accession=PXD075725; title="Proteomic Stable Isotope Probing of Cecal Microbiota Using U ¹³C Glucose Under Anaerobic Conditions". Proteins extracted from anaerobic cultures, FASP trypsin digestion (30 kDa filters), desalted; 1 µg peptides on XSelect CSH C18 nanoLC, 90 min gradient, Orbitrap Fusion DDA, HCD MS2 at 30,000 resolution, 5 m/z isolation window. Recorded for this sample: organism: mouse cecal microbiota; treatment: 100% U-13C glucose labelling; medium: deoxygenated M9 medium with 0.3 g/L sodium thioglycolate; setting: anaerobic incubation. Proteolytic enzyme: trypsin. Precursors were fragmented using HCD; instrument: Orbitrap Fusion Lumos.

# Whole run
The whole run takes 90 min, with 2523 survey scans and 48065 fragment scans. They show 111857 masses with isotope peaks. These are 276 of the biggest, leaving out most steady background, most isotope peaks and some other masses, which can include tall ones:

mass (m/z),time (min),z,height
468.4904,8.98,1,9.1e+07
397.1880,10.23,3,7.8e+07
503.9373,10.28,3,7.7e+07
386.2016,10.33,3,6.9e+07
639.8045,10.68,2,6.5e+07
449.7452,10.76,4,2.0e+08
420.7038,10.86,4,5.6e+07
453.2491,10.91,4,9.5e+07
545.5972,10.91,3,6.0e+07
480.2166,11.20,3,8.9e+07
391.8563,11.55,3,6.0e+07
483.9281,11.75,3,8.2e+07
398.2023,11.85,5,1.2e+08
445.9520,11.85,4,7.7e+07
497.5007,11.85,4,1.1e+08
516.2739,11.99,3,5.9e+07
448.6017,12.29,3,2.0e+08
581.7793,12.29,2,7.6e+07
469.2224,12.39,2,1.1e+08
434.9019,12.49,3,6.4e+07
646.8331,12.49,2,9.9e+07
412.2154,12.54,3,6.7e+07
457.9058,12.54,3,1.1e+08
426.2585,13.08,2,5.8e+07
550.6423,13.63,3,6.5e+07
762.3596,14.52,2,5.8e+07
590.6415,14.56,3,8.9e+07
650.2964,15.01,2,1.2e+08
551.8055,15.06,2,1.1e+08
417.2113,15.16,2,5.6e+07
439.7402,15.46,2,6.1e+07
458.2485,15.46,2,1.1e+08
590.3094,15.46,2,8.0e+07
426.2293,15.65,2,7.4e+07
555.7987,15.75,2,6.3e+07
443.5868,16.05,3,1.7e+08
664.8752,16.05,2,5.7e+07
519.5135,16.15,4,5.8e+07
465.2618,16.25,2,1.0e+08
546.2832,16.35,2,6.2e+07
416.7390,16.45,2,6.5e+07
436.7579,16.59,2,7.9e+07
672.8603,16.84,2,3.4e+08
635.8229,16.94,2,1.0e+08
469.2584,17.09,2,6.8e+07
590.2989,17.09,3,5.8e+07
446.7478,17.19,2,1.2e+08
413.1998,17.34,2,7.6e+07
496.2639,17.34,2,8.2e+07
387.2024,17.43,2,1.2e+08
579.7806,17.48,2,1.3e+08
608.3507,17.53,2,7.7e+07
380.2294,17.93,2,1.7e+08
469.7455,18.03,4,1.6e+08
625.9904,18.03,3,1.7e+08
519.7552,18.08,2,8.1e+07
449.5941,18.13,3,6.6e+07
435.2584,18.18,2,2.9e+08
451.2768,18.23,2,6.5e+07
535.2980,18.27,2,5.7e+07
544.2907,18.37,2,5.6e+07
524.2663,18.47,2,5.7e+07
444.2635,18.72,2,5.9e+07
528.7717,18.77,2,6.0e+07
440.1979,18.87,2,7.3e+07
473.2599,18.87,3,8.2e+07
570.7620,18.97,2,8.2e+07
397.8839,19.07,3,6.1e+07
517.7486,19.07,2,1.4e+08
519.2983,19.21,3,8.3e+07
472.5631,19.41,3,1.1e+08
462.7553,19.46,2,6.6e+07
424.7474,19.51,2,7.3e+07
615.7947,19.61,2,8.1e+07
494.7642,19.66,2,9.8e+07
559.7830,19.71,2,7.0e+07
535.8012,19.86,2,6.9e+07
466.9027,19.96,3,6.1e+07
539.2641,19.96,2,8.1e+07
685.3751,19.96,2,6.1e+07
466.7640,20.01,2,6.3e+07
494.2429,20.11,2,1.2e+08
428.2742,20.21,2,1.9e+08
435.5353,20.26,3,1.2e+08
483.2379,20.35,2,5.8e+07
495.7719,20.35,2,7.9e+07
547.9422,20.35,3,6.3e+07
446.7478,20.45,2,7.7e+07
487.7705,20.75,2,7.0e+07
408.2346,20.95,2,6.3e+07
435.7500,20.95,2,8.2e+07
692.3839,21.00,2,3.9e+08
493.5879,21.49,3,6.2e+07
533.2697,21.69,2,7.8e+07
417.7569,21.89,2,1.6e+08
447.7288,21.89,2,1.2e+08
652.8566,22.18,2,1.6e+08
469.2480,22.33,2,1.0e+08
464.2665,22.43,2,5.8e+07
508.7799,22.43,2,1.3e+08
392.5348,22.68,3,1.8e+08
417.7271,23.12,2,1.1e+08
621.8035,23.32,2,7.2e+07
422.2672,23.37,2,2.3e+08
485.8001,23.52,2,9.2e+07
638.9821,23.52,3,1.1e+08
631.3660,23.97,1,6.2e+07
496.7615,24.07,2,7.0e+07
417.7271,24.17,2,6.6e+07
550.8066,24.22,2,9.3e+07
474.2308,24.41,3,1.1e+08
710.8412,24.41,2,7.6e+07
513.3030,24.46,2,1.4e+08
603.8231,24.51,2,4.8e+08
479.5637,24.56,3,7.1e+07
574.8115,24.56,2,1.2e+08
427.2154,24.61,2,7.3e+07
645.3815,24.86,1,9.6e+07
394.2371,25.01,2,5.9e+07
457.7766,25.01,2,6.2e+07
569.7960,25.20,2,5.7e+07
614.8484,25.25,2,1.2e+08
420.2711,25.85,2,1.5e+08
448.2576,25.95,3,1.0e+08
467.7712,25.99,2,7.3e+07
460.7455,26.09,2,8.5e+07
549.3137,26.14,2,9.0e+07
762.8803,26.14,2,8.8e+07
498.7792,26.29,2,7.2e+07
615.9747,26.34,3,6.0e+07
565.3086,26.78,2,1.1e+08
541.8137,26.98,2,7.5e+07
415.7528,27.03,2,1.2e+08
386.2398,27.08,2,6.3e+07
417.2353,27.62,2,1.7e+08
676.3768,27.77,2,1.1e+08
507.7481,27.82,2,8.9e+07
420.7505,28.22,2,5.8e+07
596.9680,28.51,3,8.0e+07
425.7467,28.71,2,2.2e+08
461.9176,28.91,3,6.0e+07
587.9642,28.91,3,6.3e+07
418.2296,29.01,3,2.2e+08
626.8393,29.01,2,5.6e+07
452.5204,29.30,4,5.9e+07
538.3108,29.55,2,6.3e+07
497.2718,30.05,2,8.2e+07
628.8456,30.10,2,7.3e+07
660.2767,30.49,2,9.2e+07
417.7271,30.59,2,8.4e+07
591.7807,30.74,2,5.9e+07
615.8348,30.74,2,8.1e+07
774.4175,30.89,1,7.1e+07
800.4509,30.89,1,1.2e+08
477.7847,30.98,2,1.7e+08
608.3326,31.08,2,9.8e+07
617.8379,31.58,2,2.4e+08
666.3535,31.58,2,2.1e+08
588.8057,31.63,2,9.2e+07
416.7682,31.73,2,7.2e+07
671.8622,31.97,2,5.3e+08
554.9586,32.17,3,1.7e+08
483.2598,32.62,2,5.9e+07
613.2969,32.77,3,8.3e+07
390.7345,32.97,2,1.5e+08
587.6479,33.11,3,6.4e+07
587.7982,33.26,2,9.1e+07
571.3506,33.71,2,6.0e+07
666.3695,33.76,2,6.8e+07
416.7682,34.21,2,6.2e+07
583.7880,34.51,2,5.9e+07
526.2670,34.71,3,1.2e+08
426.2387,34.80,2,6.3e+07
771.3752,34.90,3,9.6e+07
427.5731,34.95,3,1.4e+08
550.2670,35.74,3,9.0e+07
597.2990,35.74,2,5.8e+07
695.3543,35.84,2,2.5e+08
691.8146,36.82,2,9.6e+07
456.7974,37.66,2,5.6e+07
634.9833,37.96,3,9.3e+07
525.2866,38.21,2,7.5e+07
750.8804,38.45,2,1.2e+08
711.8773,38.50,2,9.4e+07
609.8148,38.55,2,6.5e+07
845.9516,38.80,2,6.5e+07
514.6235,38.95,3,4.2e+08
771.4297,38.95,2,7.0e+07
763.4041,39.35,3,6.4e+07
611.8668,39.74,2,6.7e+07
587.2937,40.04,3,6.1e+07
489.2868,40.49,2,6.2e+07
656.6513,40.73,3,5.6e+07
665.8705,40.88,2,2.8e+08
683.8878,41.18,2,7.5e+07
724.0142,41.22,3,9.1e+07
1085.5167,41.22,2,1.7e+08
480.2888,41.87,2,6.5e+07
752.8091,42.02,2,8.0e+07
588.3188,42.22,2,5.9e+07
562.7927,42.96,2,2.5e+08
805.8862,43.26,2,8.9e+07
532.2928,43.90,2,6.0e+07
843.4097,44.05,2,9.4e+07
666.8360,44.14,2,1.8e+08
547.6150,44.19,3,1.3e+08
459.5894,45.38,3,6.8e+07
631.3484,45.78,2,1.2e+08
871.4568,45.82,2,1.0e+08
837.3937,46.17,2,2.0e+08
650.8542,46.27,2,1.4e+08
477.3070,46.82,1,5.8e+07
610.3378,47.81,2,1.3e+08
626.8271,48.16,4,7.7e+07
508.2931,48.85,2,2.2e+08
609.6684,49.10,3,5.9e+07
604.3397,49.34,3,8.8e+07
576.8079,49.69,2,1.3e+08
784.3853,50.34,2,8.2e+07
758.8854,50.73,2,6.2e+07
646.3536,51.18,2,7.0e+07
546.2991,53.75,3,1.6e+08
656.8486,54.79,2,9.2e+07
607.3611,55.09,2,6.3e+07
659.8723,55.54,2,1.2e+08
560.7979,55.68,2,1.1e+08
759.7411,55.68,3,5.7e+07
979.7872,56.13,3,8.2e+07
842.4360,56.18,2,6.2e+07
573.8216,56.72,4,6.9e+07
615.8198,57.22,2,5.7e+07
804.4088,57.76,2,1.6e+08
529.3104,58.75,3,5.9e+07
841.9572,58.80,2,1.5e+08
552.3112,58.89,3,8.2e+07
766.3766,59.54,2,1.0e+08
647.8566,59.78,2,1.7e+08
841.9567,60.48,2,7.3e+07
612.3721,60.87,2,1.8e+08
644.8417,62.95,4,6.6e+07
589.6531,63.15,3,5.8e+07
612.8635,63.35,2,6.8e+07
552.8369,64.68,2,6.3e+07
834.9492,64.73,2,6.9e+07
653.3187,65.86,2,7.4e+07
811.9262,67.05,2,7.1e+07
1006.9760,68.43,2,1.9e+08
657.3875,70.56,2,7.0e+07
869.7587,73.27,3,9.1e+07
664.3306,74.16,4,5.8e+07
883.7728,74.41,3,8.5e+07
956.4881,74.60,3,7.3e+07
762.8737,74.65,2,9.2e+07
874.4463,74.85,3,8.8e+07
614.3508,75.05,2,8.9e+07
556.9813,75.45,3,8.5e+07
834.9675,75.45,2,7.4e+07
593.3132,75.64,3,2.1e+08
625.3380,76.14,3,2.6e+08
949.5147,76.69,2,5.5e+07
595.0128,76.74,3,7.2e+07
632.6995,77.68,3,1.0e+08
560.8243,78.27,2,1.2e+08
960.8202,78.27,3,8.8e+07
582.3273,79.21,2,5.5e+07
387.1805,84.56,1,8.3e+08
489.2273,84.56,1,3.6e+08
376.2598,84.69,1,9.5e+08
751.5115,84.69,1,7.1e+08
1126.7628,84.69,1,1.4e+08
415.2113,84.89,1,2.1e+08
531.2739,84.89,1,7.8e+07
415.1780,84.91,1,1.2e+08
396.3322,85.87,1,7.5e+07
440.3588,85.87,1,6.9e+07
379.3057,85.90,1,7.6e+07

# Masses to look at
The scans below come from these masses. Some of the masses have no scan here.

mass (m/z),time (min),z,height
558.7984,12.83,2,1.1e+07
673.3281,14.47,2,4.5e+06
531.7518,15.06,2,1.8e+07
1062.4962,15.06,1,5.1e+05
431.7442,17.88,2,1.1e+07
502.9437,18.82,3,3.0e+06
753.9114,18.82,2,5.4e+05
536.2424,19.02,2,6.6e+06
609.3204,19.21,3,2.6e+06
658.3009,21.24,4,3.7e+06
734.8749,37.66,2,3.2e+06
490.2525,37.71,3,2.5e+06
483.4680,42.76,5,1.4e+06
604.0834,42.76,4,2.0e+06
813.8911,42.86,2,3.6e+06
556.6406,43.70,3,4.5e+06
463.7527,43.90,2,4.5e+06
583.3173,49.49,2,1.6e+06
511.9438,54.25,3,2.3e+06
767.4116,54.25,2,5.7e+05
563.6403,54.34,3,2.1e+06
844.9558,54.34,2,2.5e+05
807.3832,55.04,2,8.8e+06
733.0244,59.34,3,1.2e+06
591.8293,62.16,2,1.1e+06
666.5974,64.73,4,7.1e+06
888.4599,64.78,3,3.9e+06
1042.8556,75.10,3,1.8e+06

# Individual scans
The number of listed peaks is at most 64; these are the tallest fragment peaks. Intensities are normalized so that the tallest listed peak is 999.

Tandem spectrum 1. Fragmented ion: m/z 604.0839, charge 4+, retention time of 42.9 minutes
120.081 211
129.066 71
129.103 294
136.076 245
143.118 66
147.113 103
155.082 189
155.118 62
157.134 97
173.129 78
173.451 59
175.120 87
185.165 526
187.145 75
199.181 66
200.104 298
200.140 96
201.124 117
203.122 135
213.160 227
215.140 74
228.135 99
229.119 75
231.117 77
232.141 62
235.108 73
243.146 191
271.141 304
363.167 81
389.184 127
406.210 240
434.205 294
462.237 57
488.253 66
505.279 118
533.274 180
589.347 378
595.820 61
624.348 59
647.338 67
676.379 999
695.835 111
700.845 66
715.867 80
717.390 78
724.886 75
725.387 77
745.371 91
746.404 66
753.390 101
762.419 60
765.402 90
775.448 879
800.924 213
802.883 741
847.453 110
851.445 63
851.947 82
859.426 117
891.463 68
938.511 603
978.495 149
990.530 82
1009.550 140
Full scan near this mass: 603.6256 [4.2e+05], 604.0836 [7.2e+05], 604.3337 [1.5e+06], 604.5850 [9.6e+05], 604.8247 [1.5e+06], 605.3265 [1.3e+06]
What each peak is:
| m/z | ion |
|---|---|
| 120.081 | imm F |
| 129.103 | y1-H2O+ |
| 136.076 | imm Y |
| 147.113 | y1+ |
| 157.134 | a2+ |
| 200.140 | y2-H2O+ |
| 201.124 | y2-NH3+ |
| 624.348 | y6+ |
| 753.390 | y7+ |
Proposed sequence: ALKEYLKPGETGIFLETAHPAK
Chance of being right: 60%
Competing matches: other (40%)
Likely interfering peptide: AGAAYVSPFLGR, 2+, precursor 604.82. Ions: b2+ 129.066, y1+ 175.120, b3+ 200.104, y2+ 232.141, b4+ 271.141, b5+ 434.205, b6+ 533.274, y5+ 589.347, y6+ 676.379, y7+ 775.448, y8+ 938.511, y9+ 1009.550

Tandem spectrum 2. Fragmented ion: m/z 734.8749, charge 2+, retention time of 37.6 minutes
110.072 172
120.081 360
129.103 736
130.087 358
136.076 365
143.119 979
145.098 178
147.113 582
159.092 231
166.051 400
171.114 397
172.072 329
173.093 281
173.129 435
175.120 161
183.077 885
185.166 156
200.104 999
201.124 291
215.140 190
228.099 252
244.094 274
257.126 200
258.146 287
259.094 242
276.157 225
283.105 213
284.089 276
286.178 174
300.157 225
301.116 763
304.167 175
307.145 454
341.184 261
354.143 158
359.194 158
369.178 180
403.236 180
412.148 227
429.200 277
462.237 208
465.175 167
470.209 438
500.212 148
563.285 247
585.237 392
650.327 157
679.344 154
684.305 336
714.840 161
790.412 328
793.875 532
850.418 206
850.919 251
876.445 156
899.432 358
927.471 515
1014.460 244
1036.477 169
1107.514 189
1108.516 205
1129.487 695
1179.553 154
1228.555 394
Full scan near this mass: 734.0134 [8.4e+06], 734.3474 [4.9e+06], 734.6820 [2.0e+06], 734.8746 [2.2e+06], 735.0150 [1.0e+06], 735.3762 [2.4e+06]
What each peak is:
| m/z | ion |
|---|---|
| 110.072 | imm H |
| 129.103 | y1-H2O+ |
| 130.087 | y1-NH3+ |
| 143.119 | a2+ |
| 147.113 | y1+ |
| 159.092 | imm W |
| 171.114 | b2+ |
| 258.146 | y2-H2O+ |
| 276.157 | y2+ |
| 300.157 | b3+ |
| 429.200 | b4+ |
| 462.237 | y3+ |
| 563.285 | y4+ |
| 679.344 | b6+ |
| 790.412 | y6+ |
| 927.471 | y7+ |
Proposed sequence: GIEEIHNITWEK
Chance of being right: 99%
Likely interfering peptide: AQGNEIGTSLVDDSKVDYC(cam)K, 3+, precursor 733.68. Ions: b2+ 200.104, b3+ 257.126, y2+ 307.145, y3+ 470.209, b5+ 500.212, y4+ 585.237, y5+ 684.305, y7+ 899.432, y8+ 1014.460, y9+ 1129.487, y10+ 1228.555

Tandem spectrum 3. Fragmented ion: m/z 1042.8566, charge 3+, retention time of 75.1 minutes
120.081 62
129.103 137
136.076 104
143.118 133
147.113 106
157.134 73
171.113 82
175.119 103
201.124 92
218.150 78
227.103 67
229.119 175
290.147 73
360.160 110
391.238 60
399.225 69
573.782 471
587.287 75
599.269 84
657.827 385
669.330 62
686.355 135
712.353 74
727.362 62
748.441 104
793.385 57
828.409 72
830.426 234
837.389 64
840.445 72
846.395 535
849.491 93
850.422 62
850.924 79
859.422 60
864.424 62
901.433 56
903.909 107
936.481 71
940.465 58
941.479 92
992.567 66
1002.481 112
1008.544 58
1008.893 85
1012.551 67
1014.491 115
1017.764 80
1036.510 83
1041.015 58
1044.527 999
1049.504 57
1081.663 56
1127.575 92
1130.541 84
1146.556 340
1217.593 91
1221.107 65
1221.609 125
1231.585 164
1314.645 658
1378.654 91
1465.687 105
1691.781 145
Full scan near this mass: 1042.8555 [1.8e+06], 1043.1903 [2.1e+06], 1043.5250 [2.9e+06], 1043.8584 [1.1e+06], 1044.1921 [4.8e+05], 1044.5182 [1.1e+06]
What each peak is:
| m/z | ion |
|---|---|
| 120.081 | imm F |
| 175.119 | y1+ |
| 201.124 | a2+ |
| 229.119 | b2+ |
| 290.147 | y2+ |
| 360.160 | b3+ |
| 573.782 | y10++ |
| 587.287 | b5+ |
| 599.269 | int(PGDITD) |
| 657.827 | y12++ |
| 669.330 | b6-NH3+ |
| 686.355 | b6+ |
| 793.385 | y6+ |
| 850.422 | b15++ |
| 850.924 | b15++ isotope |
| 864.424 | y7+ |
| 1049.504 | y9+ |
| 1146.556 | y10+ |
| 1217.593 | y11+ |
| 1221.107 | y22++ |
| 1221.609 | y22++ isotope |
| 1314.645 | y12+ |
Proposed sequence: VEMLNVWTKPGDITDIPAPGQALQFDDR
Chance of being right: 90%

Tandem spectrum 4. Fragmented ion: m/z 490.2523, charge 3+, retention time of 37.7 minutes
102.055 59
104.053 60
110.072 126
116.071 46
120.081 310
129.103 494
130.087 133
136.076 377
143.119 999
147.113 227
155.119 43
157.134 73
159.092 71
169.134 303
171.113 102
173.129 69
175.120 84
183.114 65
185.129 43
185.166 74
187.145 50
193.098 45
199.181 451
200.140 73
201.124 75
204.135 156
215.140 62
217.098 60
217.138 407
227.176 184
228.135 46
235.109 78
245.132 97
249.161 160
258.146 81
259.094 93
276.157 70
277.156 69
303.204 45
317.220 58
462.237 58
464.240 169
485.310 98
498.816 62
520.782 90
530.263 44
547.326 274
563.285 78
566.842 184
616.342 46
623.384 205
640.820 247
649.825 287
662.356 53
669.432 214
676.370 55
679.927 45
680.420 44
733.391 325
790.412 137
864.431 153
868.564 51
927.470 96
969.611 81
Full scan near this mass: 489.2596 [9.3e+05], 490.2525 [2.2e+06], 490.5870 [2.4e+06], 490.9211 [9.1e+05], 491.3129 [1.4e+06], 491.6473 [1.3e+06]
The same neutral mass as scan 2, at another charge and at about the same time. The peaks in common include that scan's b2+, y1+, y2+, y3+, y4+, y6+ and y7+.
What each peak is:
| m/z | ion |
|---|---|
| 102.055 | imm E |
| 110.072 | imm H |
| 129.103 | y1-H2O+ |
| 130.087 | y1-NH3+ |
| 143.119 | a2+ |
| 147.113 | y1+ |
| 159.092 | imm W |
| 171.113 | b2+ |
| 258.146 | y2-H2O+ |
| 276.157 | y2+ |
| 462.237 | y3+ |
| 464.240 | y7++ |
| 520.782 | y8++ |
| 530.263 | int(ITWE) |
| 563.285 | y4+ |
| 640.820 | y10-H2O++ |
| 649.825 | y10++ |
| 676.370 | y5+ |
| 790.412 | y6+ |
| 927.470 | y7+ |
Proposed sequence: GIEEIHNITWEK
Chance of being right: 99%
Likely interfering peptide: IMADPFVGK, 2+, precursor 489.26. Ions: y2+ 204.135, b2+ 245.132, y3+ 303.204, y5+ 547.326, y6+ 662.356, y7+ 733.391, y8+ 864.431

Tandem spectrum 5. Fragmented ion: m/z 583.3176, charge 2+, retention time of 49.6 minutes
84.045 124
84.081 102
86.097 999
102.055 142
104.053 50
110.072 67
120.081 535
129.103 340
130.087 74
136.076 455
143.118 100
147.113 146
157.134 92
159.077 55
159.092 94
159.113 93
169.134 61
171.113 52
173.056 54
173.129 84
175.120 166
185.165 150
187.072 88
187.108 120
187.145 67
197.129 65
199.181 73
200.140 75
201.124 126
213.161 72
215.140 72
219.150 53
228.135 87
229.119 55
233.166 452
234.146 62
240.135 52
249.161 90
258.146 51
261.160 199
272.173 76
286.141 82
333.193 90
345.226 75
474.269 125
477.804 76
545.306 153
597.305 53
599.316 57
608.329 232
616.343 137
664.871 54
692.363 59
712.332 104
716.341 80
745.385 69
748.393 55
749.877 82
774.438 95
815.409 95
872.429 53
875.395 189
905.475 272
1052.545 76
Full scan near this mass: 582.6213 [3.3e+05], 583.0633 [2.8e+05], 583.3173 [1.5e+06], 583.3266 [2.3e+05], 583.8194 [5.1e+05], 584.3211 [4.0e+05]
What each peak is:
| m/z | ion |
|---|---|
| 84.081 | imm K-NH3 |
| 86.097 | imm L/I |
| 104.053 | imm M |
| 120.081 | imm F |
| 129.103 | y1-H2O+ |
| 130.087 | y1-NH3+ |
| 147.113 | y1+ |
| 233.166 | a2+ |
| 234.146 | y2+ |
| 261.160 | b2+ |
| 774.438 | y7+ |
| 815.409 | b7-H2O+ |
| 905.475 | y8+ |
| 1052.545 | y9+ |
Proposed sequence: IFMDNVLVSK
Chance of being right: 85%
Competing matches: other (15%)
Likely interfering peptide: DVVRDMVGEEAAEAVR, 3+, precursor 582.62. Ions: y1+ 175.120, y3+ 345.226, y4+ 474.269, y5+ 545.306, y6+ 616.343, b6+ 716.341, y7+ 745.385, b8+ 872.429

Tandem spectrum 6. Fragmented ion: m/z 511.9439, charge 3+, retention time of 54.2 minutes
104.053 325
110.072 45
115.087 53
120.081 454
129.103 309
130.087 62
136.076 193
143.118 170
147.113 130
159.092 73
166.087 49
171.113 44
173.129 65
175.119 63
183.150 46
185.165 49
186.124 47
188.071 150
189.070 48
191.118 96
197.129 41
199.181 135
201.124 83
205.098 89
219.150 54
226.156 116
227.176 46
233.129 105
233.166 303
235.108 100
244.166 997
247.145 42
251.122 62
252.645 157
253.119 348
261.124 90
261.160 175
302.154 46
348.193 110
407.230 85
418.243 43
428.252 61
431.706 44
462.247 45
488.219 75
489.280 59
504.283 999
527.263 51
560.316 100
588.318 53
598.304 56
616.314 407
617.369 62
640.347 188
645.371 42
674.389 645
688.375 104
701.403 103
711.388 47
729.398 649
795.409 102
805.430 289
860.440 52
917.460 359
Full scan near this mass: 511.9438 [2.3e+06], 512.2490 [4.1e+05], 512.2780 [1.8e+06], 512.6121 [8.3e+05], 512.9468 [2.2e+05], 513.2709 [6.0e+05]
What each peak is:
| m/z | ion |
|---|---|
| 104.053 | imm M |
| 129.103 | y1-H2O+ |
| 130.087 | y1-NH3+ |
| 136.076 | imm Y |
| 143.118 | int(LG-CO) |
| 147.113 | y1+ |
| 171.113 | int(LG) |
| 189.070 | int(MG) |
| 226.156 | y2-H2O+ |
| 233.129 | int(PY-CO) |
| 244.166 | y2+ |
| 252.645 | y4++ |
| 261.124 | int(PY) |
| 302.154 | int(MGL) |
| 407.230 | y3+ |
| 428.252 | b4+ |
| 504.283 | y4+ |
| 588.318 | a6+ |
| 598.304 | b6-H2O+ |
| 616.314 | b6+ |
| 617.369 | y5+ |
| 674.389 | y6+ |
| 701.403 | a7+ |
| 711.388 | b7-H2O+ |
| 729.398 | b7+ |
| 805.430 | y7+ |
| 860.440 | b8+ |
| 917.460 | b9+ |
Proposed sequence: KLGEMGLMGIPYPK
Chance of being right: 99%

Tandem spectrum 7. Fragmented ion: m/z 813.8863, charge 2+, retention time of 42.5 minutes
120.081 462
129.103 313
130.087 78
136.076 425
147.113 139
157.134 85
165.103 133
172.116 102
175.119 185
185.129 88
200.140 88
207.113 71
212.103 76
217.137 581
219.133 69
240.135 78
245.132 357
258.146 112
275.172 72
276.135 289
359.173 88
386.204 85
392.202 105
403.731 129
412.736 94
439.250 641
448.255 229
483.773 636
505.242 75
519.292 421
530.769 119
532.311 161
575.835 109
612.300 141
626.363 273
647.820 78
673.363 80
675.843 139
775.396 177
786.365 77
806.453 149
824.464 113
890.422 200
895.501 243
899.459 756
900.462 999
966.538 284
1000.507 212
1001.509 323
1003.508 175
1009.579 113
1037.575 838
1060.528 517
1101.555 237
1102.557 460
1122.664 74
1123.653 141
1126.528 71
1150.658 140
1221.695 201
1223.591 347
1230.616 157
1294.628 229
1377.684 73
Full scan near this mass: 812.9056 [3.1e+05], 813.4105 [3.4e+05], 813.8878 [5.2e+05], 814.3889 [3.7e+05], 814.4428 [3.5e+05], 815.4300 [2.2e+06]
What each peak is:
| m/z | ion |
|---|---|
| 175.119 | y1+ |
| 240.135 | b2-H2O+ |
| 258.146 | b2+ |
| 775.396 | y7+ |
| 890.422 | y8+ |
| 1003.508 | y9+ |
Proposed sequence: KEHGGDIDAAC(cam)GQLR
Chance of being right: 90%

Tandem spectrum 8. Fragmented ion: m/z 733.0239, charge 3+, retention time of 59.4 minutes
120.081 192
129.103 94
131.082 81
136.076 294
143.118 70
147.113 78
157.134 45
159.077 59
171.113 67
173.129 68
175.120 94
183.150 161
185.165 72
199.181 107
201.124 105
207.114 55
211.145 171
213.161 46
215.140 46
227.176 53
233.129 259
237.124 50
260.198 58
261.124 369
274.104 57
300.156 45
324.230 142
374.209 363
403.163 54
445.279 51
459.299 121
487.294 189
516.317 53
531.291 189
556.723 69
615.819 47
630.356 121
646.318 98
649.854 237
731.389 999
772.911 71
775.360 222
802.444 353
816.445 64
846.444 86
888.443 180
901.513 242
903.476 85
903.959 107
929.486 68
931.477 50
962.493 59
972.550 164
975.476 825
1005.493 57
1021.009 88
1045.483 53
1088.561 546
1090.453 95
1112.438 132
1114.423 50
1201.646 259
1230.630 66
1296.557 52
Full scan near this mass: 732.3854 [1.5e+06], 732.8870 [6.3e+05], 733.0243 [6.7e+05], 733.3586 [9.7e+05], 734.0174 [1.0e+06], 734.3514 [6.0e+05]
What each peak is:
| m/z | ion |
|---|---|
| 129.103 | y1-H2O+ |
| 147.113 | y1+ |
| 260.198 | y2+ |
| 274.104 | b3+ |
| 445.279 | y4+ |
| 516.317 | y5+ |
| 630.356 | y6+ |
| 802.444 | y8+ |
| 901.513 | y9+ |
| 962.493 | y19++ |
| 972.550 | y10+ |
| 1112.438 | b11+ |
| 1296.557 | b13+ |
Proposed sequence: SGETEDATIADIAVATNAGQIK with a sodium ion in place of a proton (+21.982 Da) (unlocalised)
Chance of being right: 40%
Competing matches: other (60%)

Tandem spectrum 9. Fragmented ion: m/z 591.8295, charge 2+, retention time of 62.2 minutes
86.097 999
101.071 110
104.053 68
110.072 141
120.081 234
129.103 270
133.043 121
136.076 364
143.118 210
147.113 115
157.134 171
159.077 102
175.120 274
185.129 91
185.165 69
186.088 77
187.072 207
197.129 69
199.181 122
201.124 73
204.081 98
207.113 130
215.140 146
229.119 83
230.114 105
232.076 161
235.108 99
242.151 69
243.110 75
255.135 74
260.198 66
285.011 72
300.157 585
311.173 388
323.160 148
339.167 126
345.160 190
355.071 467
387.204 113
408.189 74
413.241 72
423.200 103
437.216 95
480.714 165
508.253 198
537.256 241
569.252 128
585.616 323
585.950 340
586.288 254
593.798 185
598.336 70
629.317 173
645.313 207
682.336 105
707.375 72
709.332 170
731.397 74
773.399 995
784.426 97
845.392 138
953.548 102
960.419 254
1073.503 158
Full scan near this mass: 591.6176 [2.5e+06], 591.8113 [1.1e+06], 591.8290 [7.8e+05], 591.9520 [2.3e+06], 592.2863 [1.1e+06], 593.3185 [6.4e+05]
What each peak is: nothing assigned
Proposed sequence: unassigned
Part of the spectrum fits: QGGIC(cam)AIIDAEHAFDR, 3+, precursor 591.62. Ions: y1+ 175.120, b2+ 186.088, b3+ 243.110, y3+ 437.216, y4+ 508.253, y5+ 645.313, y7+ 845.392, y8+ 960.419, y9+ 1073.503

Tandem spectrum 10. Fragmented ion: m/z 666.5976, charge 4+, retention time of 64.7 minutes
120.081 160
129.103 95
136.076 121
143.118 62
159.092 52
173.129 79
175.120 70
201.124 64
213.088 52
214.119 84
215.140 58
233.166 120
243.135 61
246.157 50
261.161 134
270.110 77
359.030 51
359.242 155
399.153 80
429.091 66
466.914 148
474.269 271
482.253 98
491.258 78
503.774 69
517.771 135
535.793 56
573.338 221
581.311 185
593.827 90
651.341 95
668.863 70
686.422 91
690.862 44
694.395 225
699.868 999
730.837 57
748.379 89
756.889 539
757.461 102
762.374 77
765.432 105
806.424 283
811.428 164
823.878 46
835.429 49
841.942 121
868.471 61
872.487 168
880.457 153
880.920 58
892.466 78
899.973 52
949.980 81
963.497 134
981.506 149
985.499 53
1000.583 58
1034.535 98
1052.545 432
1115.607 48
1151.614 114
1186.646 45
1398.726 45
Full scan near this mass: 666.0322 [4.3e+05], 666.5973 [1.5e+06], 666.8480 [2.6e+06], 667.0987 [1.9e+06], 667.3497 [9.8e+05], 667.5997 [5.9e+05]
What each peak is:
| m/z | ion |
|---|---|
| 120.081 | imm F |
| 175.120 | y1+ |
| 213.088 | int(PD) |
| 214.119 | int(VN) |
| 233.166 | int(FI-CO) |
| 246.157 | y2+ |
| 261.161 | int(FI) |
| 359.242 | y3+ |
| 399.153 | int(PDAD) |
| 466.914 | y13+++ |
| 474.269 | y4+ |
| 482.253 | b9-H2O++ |
| 491.258 | b9++ |
| 517.771 | b10-H2O++ |
| 573.338 | y5+ |
| 581.311 | b5+ |
| 593.827 | y11++ |
| 651.341 | y12++ |
| 686.422 | y6+ |
| 690.862 | y13-H2O++ |
| 694.395 | b6+ |
| 699.868 | y13++ |
| 748.379 | y14-NH3++ |
| 756.889 | y14++ |
| 757.461 | y7+ |
| 765.432 | b7+ |
| 806.424 | y15++ |
| 841.942 | y16++ |
| 872.487 | y8+ |
| 880.457 | b8+ |
| 892.466 | y17++ |
| 949.980 | y18++ |
| 963.497 | b9-H2O+ |
| 981.506 | b9+ |
| 985.499 | y19++ |
| 1000.583 | y9+ |
| 1034.535 | b10-H2O+ |
| 1052.545 | b10+ |
| 1115.607 | y10+ |
| 1151.614 | b11+ |
| 1186.646 | y11+ |
| 1398.726 | y13+ |
Proposed sequence: KGTFFIADTAVNPDADKDALVDIAR
Chance of being right: 99%

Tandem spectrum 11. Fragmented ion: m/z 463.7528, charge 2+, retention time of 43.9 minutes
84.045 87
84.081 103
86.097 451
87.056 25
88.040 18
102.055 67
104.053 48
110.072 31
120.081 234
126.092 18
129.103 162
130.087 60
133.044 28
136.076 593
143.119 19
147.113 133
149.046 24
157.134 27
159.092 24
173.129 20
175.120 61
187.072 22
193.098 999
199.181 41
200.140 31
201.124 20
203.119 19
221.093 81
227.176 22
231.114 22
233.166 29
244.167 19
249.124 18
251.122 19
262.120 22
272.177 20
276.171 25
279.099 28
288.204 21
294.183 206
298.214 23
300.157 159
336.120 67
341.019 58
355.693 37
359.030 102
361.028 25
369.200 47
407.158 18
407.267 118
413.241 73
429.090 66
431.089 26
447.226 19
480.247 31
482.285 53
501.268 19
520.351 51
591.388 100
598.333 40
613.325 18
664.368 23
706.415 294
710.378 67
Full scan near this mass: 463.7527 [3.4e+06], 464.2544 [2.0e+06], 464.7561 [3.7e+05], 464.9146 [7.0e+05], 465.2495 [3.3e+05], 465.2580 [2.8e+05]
What each peak is:
| m/z | ion |
|---|---|
| 84.081 | imm K-NH3 |
| 86.097 | imm L/I |
| 88.040 | imm D |
| 120.081 | imm F |
| 129.103 | y1-H2O+ |
| 130.087 | y1-NH3+ |
| 136.076 | imm Y |
| 147.113 | y1+ |
| 187.072 | int(DA) |
| 193.098 | a2+ |
| 199.181 | int(IL-CO) |
| 221.093 | b2+ |
| 227.176 | int(IL) |
| 276.171 | y2-H2O+ |
| 279.099 | int(YD) |
| 294.183 | y2+ |
| 298.214 | int(AIL) |
| 300.157 | int(DAI) |
| 336.120 | b3+ |
| 407.158 | b4+ |
| 407.267 | y3+ |
| 413.241 | int(DAIL) |
| 520.351 | y4+ |
| 591.388 | y5+ |
| 706.415 | y6+ |
Proposed sequence: GYDAILFK
Chance of being right: 99%

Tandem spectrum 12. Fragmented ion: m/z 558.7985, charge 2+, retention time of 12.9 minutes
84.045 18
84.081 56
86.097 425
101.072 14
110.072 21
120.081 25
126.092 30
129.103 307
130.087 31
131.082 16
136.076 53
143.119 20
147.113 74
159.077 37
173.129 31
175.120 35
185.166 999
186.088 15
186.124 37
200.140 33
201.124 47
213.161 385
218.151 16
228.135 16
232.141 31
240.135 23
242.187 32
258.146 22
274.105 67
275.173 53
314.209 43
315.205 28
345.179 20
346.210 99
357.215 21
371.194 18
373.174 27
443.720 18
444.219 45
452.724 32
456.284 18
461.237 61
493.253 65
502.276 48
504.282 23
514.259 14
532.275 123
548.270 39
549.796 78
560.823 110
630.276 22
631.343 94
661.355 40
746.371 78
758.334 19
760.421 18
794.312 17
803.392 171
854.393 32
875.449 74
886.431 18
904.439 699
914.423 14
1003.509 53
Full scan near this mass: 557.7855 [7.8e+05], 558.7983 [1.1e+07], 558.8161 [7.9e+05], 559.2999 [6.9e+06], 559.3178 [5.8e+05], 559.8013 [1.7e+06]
What each peak is:
| m/z | ion |
|---|---|
| 84.081 | imm K-NH3 |
| 86.097 | imm L/I |
| 129.103 | y1-H2O+ |
| 130.087 | y1-NH3+ |
| 131.082 | int(TG-CO) |
| 147.113 | y1+ |
| 159.077 | int(TG) |
| 185.166 | a2+ |
| 200.140 | y2-H2O+ |
| 201.124 | y2-NH3+ |
| 213.161 | b2+ |
| 218.151 | y2+ |
| 240.135 | int(VTG-H2O) |
| 258.146 | int(VTG) |
| 274.105 | int(TGD) |
| 314.209 | b3+ |
| 373.174 | int(VTGD) |
| 443.720 | y9-H2O++ |
| 452.724 | y9++ |
| 493.253 | y10-H2O++ |
| 549.796 | precursor-H2O++ |
| 631.343 | y6+ |
| 746.371 | y7+ |
| 803.392 | y8+ |
| 886.431 | y9-H2O+ |
| 904.439 | y9+ |
| 1003.509 | y10+ |
Proposed sequence: IVTGDTPNTAK
Chance of being right: 99%

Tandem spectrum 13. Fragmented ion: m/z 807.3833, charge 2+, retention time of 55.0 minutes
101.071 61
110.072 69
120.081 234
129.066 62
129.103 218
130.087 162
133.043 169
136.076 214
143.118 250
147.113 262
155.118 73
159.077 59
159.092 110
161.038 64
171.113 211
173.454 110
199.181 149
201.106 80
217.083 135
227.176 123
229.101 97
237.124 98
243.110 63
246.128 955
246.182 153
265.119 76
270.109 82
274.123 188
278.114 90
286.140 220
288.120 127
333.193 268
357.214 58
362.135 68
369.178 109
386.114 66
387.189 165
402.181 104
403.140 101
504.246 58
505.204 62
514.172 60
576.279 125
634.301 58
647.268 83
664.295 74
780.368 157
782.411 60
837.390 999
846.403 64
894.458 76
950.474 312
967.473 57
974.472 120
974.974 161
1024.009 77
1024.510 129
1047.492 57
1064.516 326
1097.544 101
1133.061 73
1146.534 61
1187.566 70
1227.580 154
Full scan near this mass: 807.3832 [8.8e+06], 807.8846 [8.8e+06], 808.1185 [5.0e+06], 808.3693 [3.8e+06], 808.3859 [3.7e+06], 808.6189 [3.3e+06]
What each peak is:
| m/z | ion |
|---|---|
| 120.081 | imm F |
| 129.103 | y1-H2O+ |
| 130.087 | y1-NH3+ |
| 136.076 | imm Y |
| 143.118 | a2+ |
| 147.113 | y1+ |
| 159.092 | imm W |
| 171.113 | b2+ |
| 217.083 | int(DT) |
| 237.124 | int(TY-CO) |
| 265.119 | int(TY) |
| 270.109 | int(ADT-H2O) |
| 278.114 | int(YN) |
| 286.140 | b3+ |
| 288.120 | int(ADT) |
| 333.193 | y2+ |
| 369.178 | b4-H2O+ |
| 387.189 | b4+ |
| 576.279 | y4+ |
| 647.268 | b6-NH3+ |
| 664.295 | b6+ |
| 780.368 | y6+ |
| 837.390 | y7+ |
| 950.474 | y8+ |
| 1047.492 | y9-NH3+ |
| 1064.516 | y9+ |
| 1227.580 | y10+ |
Proposed sequence: VADTYNIGGFNEWK
Chance of being right: 99%

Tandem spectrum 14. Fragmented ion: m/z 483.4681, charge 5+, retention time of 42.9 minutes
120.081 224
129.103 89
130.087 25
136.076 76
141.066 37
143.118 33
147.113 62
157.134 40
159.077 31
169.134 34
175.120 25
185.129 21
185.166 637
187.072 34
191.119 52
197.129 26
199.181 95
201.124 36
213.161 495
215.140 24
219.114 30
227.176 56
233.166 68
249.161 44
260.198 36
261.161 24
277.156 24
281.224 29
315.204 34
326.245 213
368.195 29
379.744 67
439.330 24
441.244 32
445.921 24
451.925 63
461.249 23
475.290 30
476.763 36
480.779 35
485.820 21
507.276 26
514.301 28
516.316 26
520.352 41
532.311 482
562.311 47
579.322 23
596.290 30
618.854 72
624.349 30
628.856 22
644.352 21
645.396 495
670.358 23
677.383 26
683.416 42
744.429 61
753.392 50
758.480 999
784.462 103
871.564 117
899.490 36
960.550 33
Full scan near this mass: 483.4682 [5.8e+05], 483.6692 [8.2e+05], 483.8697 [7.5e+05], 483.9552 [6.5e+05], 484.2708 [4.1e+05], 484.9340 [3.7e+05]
What each peak is:
| m/z | ion |
|---|---|
| 120.081 | imm F |
| 129.103 | y1-H2O+ |
| 130.087 | y1-NH3+ |
| 136.076 | imm Y |
| 147.113 | y1+ |
| 157.134 | a2+ |
| 185.129 | b2+ |
| 201.124 | y2-NH3+ |
| 315.204 | y3+ |
| 368.195 | y7-H2O++ |
| 507.276 | y9++ |
| 624.349 | y6+ |
| 644.352 | b12++ |
| 753.392 | y7+ |
Proposed sequence: ALKEYLKPGETGIFLETAHPAK
Chance of being right: 90%

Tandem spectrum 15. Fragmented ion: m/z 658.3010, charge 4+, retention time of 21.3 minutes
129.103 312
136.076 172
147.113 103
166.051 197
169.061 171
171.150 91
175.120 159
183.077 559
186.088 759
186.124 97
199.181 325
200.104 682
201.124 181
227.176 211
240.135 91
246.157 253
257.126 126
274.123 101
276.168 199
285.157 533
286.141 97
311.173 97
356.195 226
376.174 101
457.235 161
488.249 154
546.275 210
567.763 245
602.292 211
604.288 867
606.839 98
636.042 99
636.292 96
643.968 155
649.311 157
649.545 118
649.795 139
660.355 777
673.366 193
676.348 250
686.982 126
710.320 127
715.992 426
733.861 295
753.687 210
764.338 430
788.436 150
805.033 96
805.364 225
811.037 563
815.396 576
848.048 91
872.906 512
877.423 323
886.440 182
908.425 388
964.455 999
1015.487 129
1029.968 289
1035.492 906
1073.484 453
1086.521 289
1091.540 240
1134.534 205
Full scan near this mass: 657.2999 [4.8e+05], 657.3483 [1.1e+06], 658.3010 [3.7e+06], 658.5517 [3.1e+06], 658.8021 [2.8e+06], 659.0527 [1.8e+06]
What each peak is:
| m/z | ion |
|---|---|
| 136.076 | imm Y |
| 175.120 | y1+ |
| 183.077 | b2-NH3+ |
| 186.088 | int(QG) |
| 200.104 | b2+ |
| 201.124 | int(LS) |
| 246.157 | y2+ |
| 257.126 | b3+ |
| 286.141 | int(GDL) |
| 643.968 | y17+++ |
| 673.366 | y6+ |
| 676.348 | y12++ |
| 686.982 | y18+++ |
| 715.992 | y19+++ |
| 733.861 | y13++ |
| 753.687 | y20+++ |
| 811.037 | y22+++ |
| 815.396 | y14++ |
| 872.906 | y15++ |
| 908.425 | y16++ |
| 1029.968 | y18++ |
| 1035.492 | y9-H2O+ |
| 1073.484 | y19++ |
Proposed sequence: AQGDLSENADYDAARDHQAQVEAR
Chance of being right: 99%

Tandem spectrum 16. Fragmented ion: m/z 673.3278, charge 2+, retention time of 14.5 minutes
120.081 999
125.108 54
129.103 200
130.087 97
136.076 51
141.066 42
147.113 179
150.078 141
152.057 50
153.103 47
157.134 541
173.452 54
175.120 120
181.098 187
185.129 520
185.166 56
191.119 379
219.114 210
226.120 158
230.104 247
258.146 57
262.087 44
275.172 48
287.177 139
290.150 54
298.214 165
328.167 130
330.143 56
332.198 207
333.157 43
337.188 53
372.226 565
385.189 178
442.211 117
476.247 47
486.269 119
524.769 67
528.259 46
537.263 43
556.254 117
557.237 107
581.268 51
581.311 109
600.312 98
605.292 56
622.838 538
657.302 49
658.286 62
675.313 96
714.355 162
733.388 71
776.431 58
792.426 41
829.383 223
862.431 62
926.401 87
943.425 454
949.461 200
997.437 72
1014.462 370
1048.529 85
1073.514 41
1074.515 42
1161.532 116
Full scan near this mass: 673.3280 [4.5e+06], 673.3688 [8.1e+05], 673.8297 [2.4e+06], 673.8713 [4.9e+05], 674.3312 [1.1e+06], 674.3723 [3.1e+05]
What each peak is:
| m/z | ion |
|---|---|
| 120.081 | imm F |
| 129.103 | y1-H2O+ |
| 130.087 | y1-NH3+ |
| 147.113 | y1+ |
| 157.134 | a2+ |
| 185.129 | b2+ |
| 191.119 | int(AF-CO) |
| 219.114 | int(AF) |
| 226.120 | int(PQ) |
| 258.146 | y2-NH3+ |
| 275.172 | y2+ |
| 290.150 | int(AFA) |
| 332.198 | b3+ |
| 333.157 | int(FAN) |
| 372.226 | y3+ |
| 486.269 | y4+ |
| 581.268 | y10++ |
| 600.312 | y5+ |
| 714.355 | y6+ |
| 829.383 | y7+ |
| 926.401 | y8-NH3+ |
| 943.425 | y8+ |
| 997.437 | y9-NH3+ |
| 1014.462 | y9+ |
| 1161.532 | y10+ |
Proposed sequence: LAFANDNNNPQK
Chance of being right: 99%

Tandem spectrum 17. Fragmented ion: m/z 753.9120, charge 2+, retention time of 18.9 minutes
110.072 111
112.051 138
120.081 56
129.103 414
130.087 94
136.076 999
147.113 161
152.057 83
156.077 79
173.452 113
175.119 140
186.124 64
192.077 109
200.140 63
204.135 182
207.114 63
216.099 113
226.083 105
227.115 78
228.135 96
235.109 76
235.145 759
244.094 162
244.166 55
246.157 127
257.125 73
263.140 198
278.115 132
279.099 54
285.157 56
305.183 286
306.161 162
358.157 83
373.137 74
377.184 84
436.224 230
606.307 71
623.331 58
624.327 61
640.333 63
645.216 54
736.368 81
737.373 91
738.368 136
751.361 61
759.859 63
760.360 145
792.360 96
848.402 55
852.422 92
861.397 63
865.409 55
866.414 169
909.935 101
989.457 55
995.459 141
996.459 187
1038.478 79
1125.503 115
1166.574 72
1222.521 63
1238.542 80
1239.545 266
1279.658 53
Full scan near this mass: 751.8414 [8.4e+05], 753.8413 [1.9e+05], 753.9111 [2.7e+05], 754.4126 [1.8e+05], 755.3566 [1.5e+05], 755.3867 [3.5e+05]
What each peak is:
| m/z | ion |
|---|---|
| 120.081 | imm F |
| 175.119 | y1+ |
| 640.333 | y10++ |
| 1038.478 | y8+ |
| 1166.574 | y9+ |
| 1279.658 | y10+ |
Proposed sequence: KVIKEEEESFLR
Chance of being right: 90%

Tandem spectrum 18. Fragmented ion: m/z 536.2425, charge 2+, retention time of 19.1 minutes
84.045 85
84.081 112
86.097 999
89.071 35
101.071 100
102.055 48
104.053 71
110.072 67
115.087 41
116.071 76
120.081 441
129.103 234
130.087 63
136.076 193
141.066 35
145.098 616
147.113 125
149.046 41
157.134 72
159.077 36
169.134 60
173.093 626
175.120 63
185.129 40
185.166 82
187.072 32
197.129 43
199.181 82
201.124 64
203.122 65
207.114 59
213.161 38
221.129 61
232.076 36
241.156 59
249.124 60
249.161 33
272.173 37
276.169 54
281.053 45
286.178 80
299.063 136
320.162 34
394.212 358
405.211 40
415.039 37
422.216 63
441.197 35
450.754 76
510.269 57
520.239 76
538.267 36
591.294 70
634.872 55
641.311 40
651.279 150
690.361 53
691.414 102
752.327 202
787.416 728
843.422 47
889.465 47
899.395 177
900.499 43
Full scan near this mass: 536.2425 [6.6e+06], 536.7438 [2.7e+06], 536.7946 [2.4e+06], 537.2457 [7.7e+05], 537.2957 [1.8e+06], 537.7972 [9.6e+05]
What each peak is:
| m/z | ion |
|---|---|
| 84.045 | imm E-H2O |
| 102.055 | imm E |
| 104.053 | imm M |
| 120.081 | imm F |
| 145.098 | a2+ |
| 173.093 | b2+ |
| 175.120 | y1+ |
| 276.169 | y2+ |
| 320.162 | b3+ |
| 405.211 | y3+ |
| 441.197 | y7-H2O++ |
| 520.239 | y4+ |
| 651.279 | y5+ |
| 752.327 | y6+ |
| 899.395 | y7+ |
Proposed sequence: TAFTMDETR
Chance of being right: 99%
Likely interfering peptide: TAIPVQNAMK, 2+, precursor 536.79. Ions: y1+ 147.113, b3+ 286.178, y5+ 591.294, y6+ 690.361, y7+ 787.416, y8+ 900.499

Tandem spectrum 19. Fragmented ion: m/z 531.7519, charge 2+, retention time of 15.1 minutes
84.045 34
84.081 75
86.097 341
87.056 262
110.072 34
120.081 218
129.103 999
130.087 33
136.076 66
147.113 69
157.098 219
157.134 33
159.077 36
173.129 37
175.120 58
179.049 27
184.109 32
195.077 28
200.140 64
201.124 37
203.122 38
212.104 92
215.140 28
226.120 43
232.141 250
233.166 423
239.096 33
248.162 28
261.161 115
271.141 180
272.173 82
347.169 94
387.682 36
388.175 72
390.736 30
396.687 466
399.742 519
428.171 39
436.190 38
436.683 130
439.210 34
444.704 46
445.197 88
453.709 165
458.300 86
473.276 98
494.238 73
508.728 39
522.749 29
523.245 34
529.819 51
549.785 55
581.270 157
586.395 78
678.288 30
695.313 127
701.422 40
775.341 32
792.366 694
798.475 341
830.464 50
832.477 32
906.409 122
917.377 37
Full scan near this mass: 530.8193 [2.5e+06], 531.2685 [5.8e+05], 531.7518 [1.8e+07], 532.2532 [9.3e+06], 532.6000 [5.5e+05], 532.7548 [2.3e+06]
What each peak is:
| m/z | ion |
|---|---|
| 87.056 | imm N |
| 120.081 | imm F |
| 129.103 | a2+ |
| 157.098 | b2+ |
| 175.120 | y1+ |
| 184.109 | int(NP-CO) |
| 212.104 | int(NP) |
| 232.141 | y2+ |
| 271.141 | b3+ |
| 347.169 | y3+ |
| 387.682 | y7-H2O++ |
| 388.175 | y7-NH3++ |
| 396.687 | y7++ |
| 444.704 | y8-H2O++ |
| 445.197 | y8-NH3++ |
| 453.709 | y8++ |
| 494.238 | y4+ |
| 522.749 | precursor-H2O++ |
| 523.245 | precursor-NH3++ |
| 581.270 | y5+ |
| 678.288 | y6-NH3+ |
| 695.313 | y6+ |
| 775.341 | y7-NH3+ |
| 792.366 | y7+ |
| 906.409 | y8+ |
Proposed sequence: GVNPNSFDGR
Chance of being right: 99%

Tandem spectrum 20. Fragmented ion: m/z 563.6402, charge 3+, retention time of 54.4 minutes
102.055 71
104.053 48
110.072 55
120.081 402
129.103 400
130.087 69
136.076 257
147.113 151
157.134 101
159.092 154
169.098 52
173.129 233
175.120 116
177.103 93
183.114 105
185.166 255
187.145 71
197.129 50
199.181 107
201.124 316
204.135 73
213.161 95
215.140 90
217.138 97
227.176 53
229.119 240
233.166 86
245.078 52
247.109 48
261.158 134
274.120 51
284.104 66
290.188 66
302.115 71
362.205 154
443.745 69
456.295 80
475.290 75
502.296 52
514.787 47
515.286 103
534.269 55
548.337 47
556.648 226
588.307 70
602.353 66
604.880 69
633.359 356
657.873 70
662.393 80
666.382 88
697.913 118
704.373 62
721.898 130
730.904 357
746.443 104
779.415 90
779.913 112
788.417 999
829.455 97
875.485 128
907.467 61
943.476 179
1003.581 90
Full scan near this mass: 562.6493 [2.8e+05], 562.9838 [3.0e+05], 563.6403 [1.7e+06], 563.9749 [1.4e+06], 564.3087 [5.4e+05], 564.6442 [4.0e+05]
What each peak is:
| m/z | ion |
|---|---|
| 102.055 | imm E |
| 129.103 | y1-H2O+ |
| 130.087 | y1-NH3+ |
| 147.113 | y1+ |
| 187.145 | int(LT-CO) |
| 197.129 | int(LT-H2O) |
| 201.124 | a2+ |
| 204.135 | y2+ |
| 215.140 | int(LT) |
| 229.119 | b2+ |
| 245.078 | int(DE) |
| 261.158 | y3+ |
| 362.205 | y4+ |
| 475.290 | y5+ |
| 502.296 | y10++ |
| 602.353 | y12++ |
| 633.359 | y7+ |
| 657.873 | y13-NH3++ |
| 666.382 | y13++ |
| 721.898 | y14-H2O++ |
| 730.904 | y14++ |
| 746.443 | y8+ |
| 779.415 | y15-H2O++ |
| 779.913 | y15-H2O++ isotope |
| 788.417 | y15++ |
| 875.485 | y9+ |
| 943.476 | b8+ |
| 1003.581 | y10+ |
Proposed sequence: IDEQSLKEIASLTGGK
Chance of being right: 99%

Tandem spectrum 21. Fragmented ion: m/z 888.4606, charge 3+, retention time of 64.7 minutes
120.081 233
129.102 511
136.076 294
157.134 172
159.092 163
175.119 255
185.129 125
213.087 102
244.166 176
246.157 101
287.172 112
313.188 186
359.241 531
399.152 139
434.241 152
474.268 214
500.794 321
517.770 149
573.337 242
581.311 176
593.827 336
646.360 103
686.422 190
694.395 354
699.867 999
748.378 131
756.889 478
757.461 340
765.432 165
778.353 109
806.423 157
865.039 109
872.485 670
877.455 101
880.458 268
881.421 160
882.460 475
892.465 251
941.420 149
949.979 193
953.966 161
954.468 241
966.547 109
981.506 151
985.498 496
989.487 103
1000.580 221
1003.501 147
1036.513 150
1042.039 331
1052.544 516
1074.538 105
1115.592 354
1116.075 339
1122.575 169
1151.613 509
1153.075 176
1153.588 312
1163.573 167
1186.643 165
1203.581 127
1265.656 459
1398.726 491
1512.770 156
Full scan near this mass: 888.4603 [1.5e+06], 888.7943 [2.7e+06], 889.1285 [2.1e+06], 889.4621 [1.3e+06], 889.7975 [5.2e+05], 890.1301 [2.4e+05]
The same neutral mass as scan 10, at another charge and at about the same time. The peaks in common include scan 10's y11++, y13+, y13++, y14++, y15++, y17++, y18++ and y19++.
What each peak is:
| m/z | ion |
|---|---|
| 120.081 | imm F |
| 157.134 | int(IA-CO) |
| 175.119 | y1+ |
| 185.129 | int(IA) |
| 213.087 | int(PD) |
| 246.157 | y2+ |
| 287.172 | b3+ |
| 359.241 | y3+ |
| 399.152 | int(PDAD) |
| 434.241 | b4+ |
| 474.268 | y4+ |
| 500.794 | y9++ |
| 517.770 | b10-H2O++ |
| 573.337 | y5+ |
| 581.311 | b5+ |
| 593.827 | y11++ |
| 686.422 | y6+ |
| 694.395 | b6+ |
| 699.867 | y13++ |
| 748.378 | y14-NH3++ |
| 756.889 | y14++ |
| 757.461 | y7+ |
| 765.432 | b7+ |
| 806.423 | y15++ |
| 872.485 | y8+ |
| 880.458 | b8+ |
| 882.460 | precursor-H2O+++ |
| 892.465 | y17++ |
| 949.979 | y18++ |
| 953.966 | b18++ |
| 954.468 | b18++ isotope |
| 981.506 | b9+ |
| 985.498 | y19++ |
| 989.487 | b19++ |
| 1000.580 | y9+ |
| 1042.039 | y20++ |
| 1052.544 | b10+ |
| 1151.613 | b11+ |
| 1153.075 | b22++ |
| 1186.643 | y11+ |
| 1265.656 | b12+ |
| 1398.726 | y13+ |
| 1512.770 | y14+ |
Proposed sequence: KGTFFIADTAVNPDADKDALVDIAR
Chance of being right: 99%

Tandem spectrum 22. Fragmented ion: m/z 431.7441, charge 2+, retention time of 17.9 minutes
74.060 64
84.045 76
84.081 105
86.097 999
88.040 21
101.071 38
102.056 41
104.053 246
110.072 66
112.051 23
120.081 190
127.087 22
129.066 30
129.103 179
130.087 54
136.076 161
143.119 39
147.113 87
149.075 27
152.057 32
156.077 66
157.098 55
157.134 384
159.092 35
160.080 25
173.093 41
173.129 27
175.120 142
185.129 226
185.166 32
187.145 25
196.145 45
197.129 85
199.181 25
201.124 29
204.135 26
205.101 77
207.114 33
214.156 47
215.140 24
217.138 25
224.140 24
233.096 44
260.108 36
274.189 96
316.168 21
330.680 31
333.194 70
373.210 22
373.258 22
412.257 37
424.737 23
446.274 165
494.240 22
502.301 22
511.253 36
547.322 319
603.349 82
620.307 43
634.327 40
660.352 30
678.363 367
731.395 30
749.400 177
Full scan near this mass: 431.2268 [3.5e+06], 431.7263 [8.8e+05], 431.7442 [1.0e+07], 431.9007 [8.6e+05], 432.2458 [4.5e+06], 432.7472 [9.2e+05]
What each peak is:
| m/z | ion |
|---|---|
| 74.060 | imm T |
| 86.097 | imm L/I |
| 104.053 | imm M |
| 157.134 | a2+ |
| 175.120 | y1+ |
| 185.129 | b2+ |
| 187.145 | int(IT-CO) |
| 197.129 | int(IT-H2O) |
| 205.101 | int(MT-CO) |
| 215.140 | int(IT) |
| 233.096 | int(MT) |
| 316.168 | b3+ |
| 330.680 | y6-H2O++ |
| 373.210 | int(TGIT) |
| 446.274 | y4+ |
| 547.322 | y5+ |
| 660.352 | y6-H2O+ |
| 678.363 | y6+ |
Proposed sequence: AIMTGITR
Chance of being right: 45%
Competing matches: other (55%)

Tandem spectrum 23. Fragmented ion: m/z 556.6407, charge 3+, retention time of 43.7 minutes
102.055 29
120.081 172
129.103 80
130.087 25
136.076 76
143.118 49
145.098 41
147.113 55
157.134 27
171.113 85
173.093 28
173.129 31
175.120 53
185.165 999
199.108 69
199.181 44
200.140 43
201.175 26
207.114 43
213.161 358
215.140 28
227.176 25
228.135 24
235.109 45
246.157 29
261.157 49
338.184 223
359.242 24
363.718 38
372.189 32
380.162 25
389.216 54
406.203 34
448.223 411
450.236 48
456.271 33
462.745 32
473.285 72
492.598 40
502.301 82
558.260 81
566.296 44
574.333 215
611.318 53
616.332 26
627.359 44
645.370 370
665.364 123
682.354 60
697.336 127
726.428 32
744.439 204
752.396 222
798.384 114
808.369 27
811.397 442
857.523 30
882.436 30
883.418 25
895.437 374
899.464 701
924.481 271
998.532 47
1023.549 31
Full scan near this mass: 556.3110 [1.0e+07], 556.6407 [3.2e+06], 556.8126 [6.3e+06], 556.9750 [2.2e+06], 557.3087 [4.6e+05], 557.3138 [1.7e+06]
What each peak is:
| m/z | ion |
|---|---|
| 102.055 | imm E |
| 175.120 | y1+ |
| 246.157 | y2+ |
| 359.242 | y3+ |
| 363.718 | y7-H2O++ |
| 406.203 | b7++ |
| 462.745 | b8++ |
| 473.285 | y4+ |
| 574.333 | y5+ |
| 611.318 | b5+ |
| 627.359 | y6-H2O+ |
| 645.370 | y6+ |
| 682.354 | b6+ |
| 726.428 | y7-H2O+ |
| 744.439 | y7+ |
| 811.397 | b7+ |
| 857.523 | y8+ |
| 924.481 | b8+ |
| 1023.549 | b9+ |
Proposed sequence: RPELDAEIVATNIAR
Chance of being right: 99%
Likely interfering peptide: LVFSYLQNK, 2+, precursor 556.31. Ions: y1+ 147.113, b2+ 213.161, y2+ 261.157, y3+ 389.216, y4+ 502.301, y5+ 665.364, y6+ 752.396, y7+ 899.464, y8+ 998.532

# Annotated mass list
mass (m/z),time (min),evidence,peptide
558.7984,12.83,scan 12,IVTGDTPNTAK
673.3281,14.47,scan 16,LAFANDNNNPQK
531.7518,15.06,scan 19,GVNPNSFDGR
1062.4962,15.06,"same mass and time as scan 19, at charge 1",GVNPNSFDGR
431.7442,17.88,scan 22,AIMTGITR (only a guess)
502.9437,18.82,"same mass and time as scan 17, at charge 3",KVIKEEEESFLR
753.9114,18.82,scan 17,KVIKEEEESFLR
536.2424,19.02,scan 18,TAFTMDETR
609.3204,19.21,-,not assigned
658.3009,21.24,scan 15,AQGDLSENADYDAARDHQAQVEAR
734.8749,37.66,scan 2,GIEEIHNITWEK
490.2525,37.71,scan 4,GIEEIHNITWEK
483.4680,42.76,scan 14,ALKEYLKPGETGIFLETAHPAK
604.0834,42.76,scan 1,ALKEYLKPGETGIFLETAHPAK (uncertain)
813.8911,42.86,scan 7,KEHGGDIDAAC(cam)GQLR
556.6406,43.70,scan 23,RPELDAEIVATNIAR
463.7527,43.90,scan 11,GYDAILFK
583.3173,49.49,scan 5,IFMDNVLVSK
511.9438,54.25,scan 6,KLGEMGLMGIPYPK
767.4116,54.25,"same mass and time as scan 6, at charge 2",KLGEMGLMGIPYPK
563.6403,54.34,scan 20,IDEQSLKEIASLTGGK
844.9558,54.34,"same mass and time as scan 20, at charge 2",IDEQSLKEIASLTGGK
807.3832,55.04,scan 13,VADTYNIGGFNEWK
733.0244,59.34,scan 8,SGETEDATIADIAVATNAGQIK + a sodium ion in place of a proton (+21.982 Da) (site open) (only a guess)
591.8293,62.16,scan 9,not assigned
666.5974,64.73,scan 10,KGTFFIADTAVNPDADKDALVDIAR
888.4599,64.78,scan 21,KGTFFIADTAVNPDADKDALVDIAR
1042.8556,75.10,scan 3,VEMLNVWTKPGDITDIPAPGQALQFDDR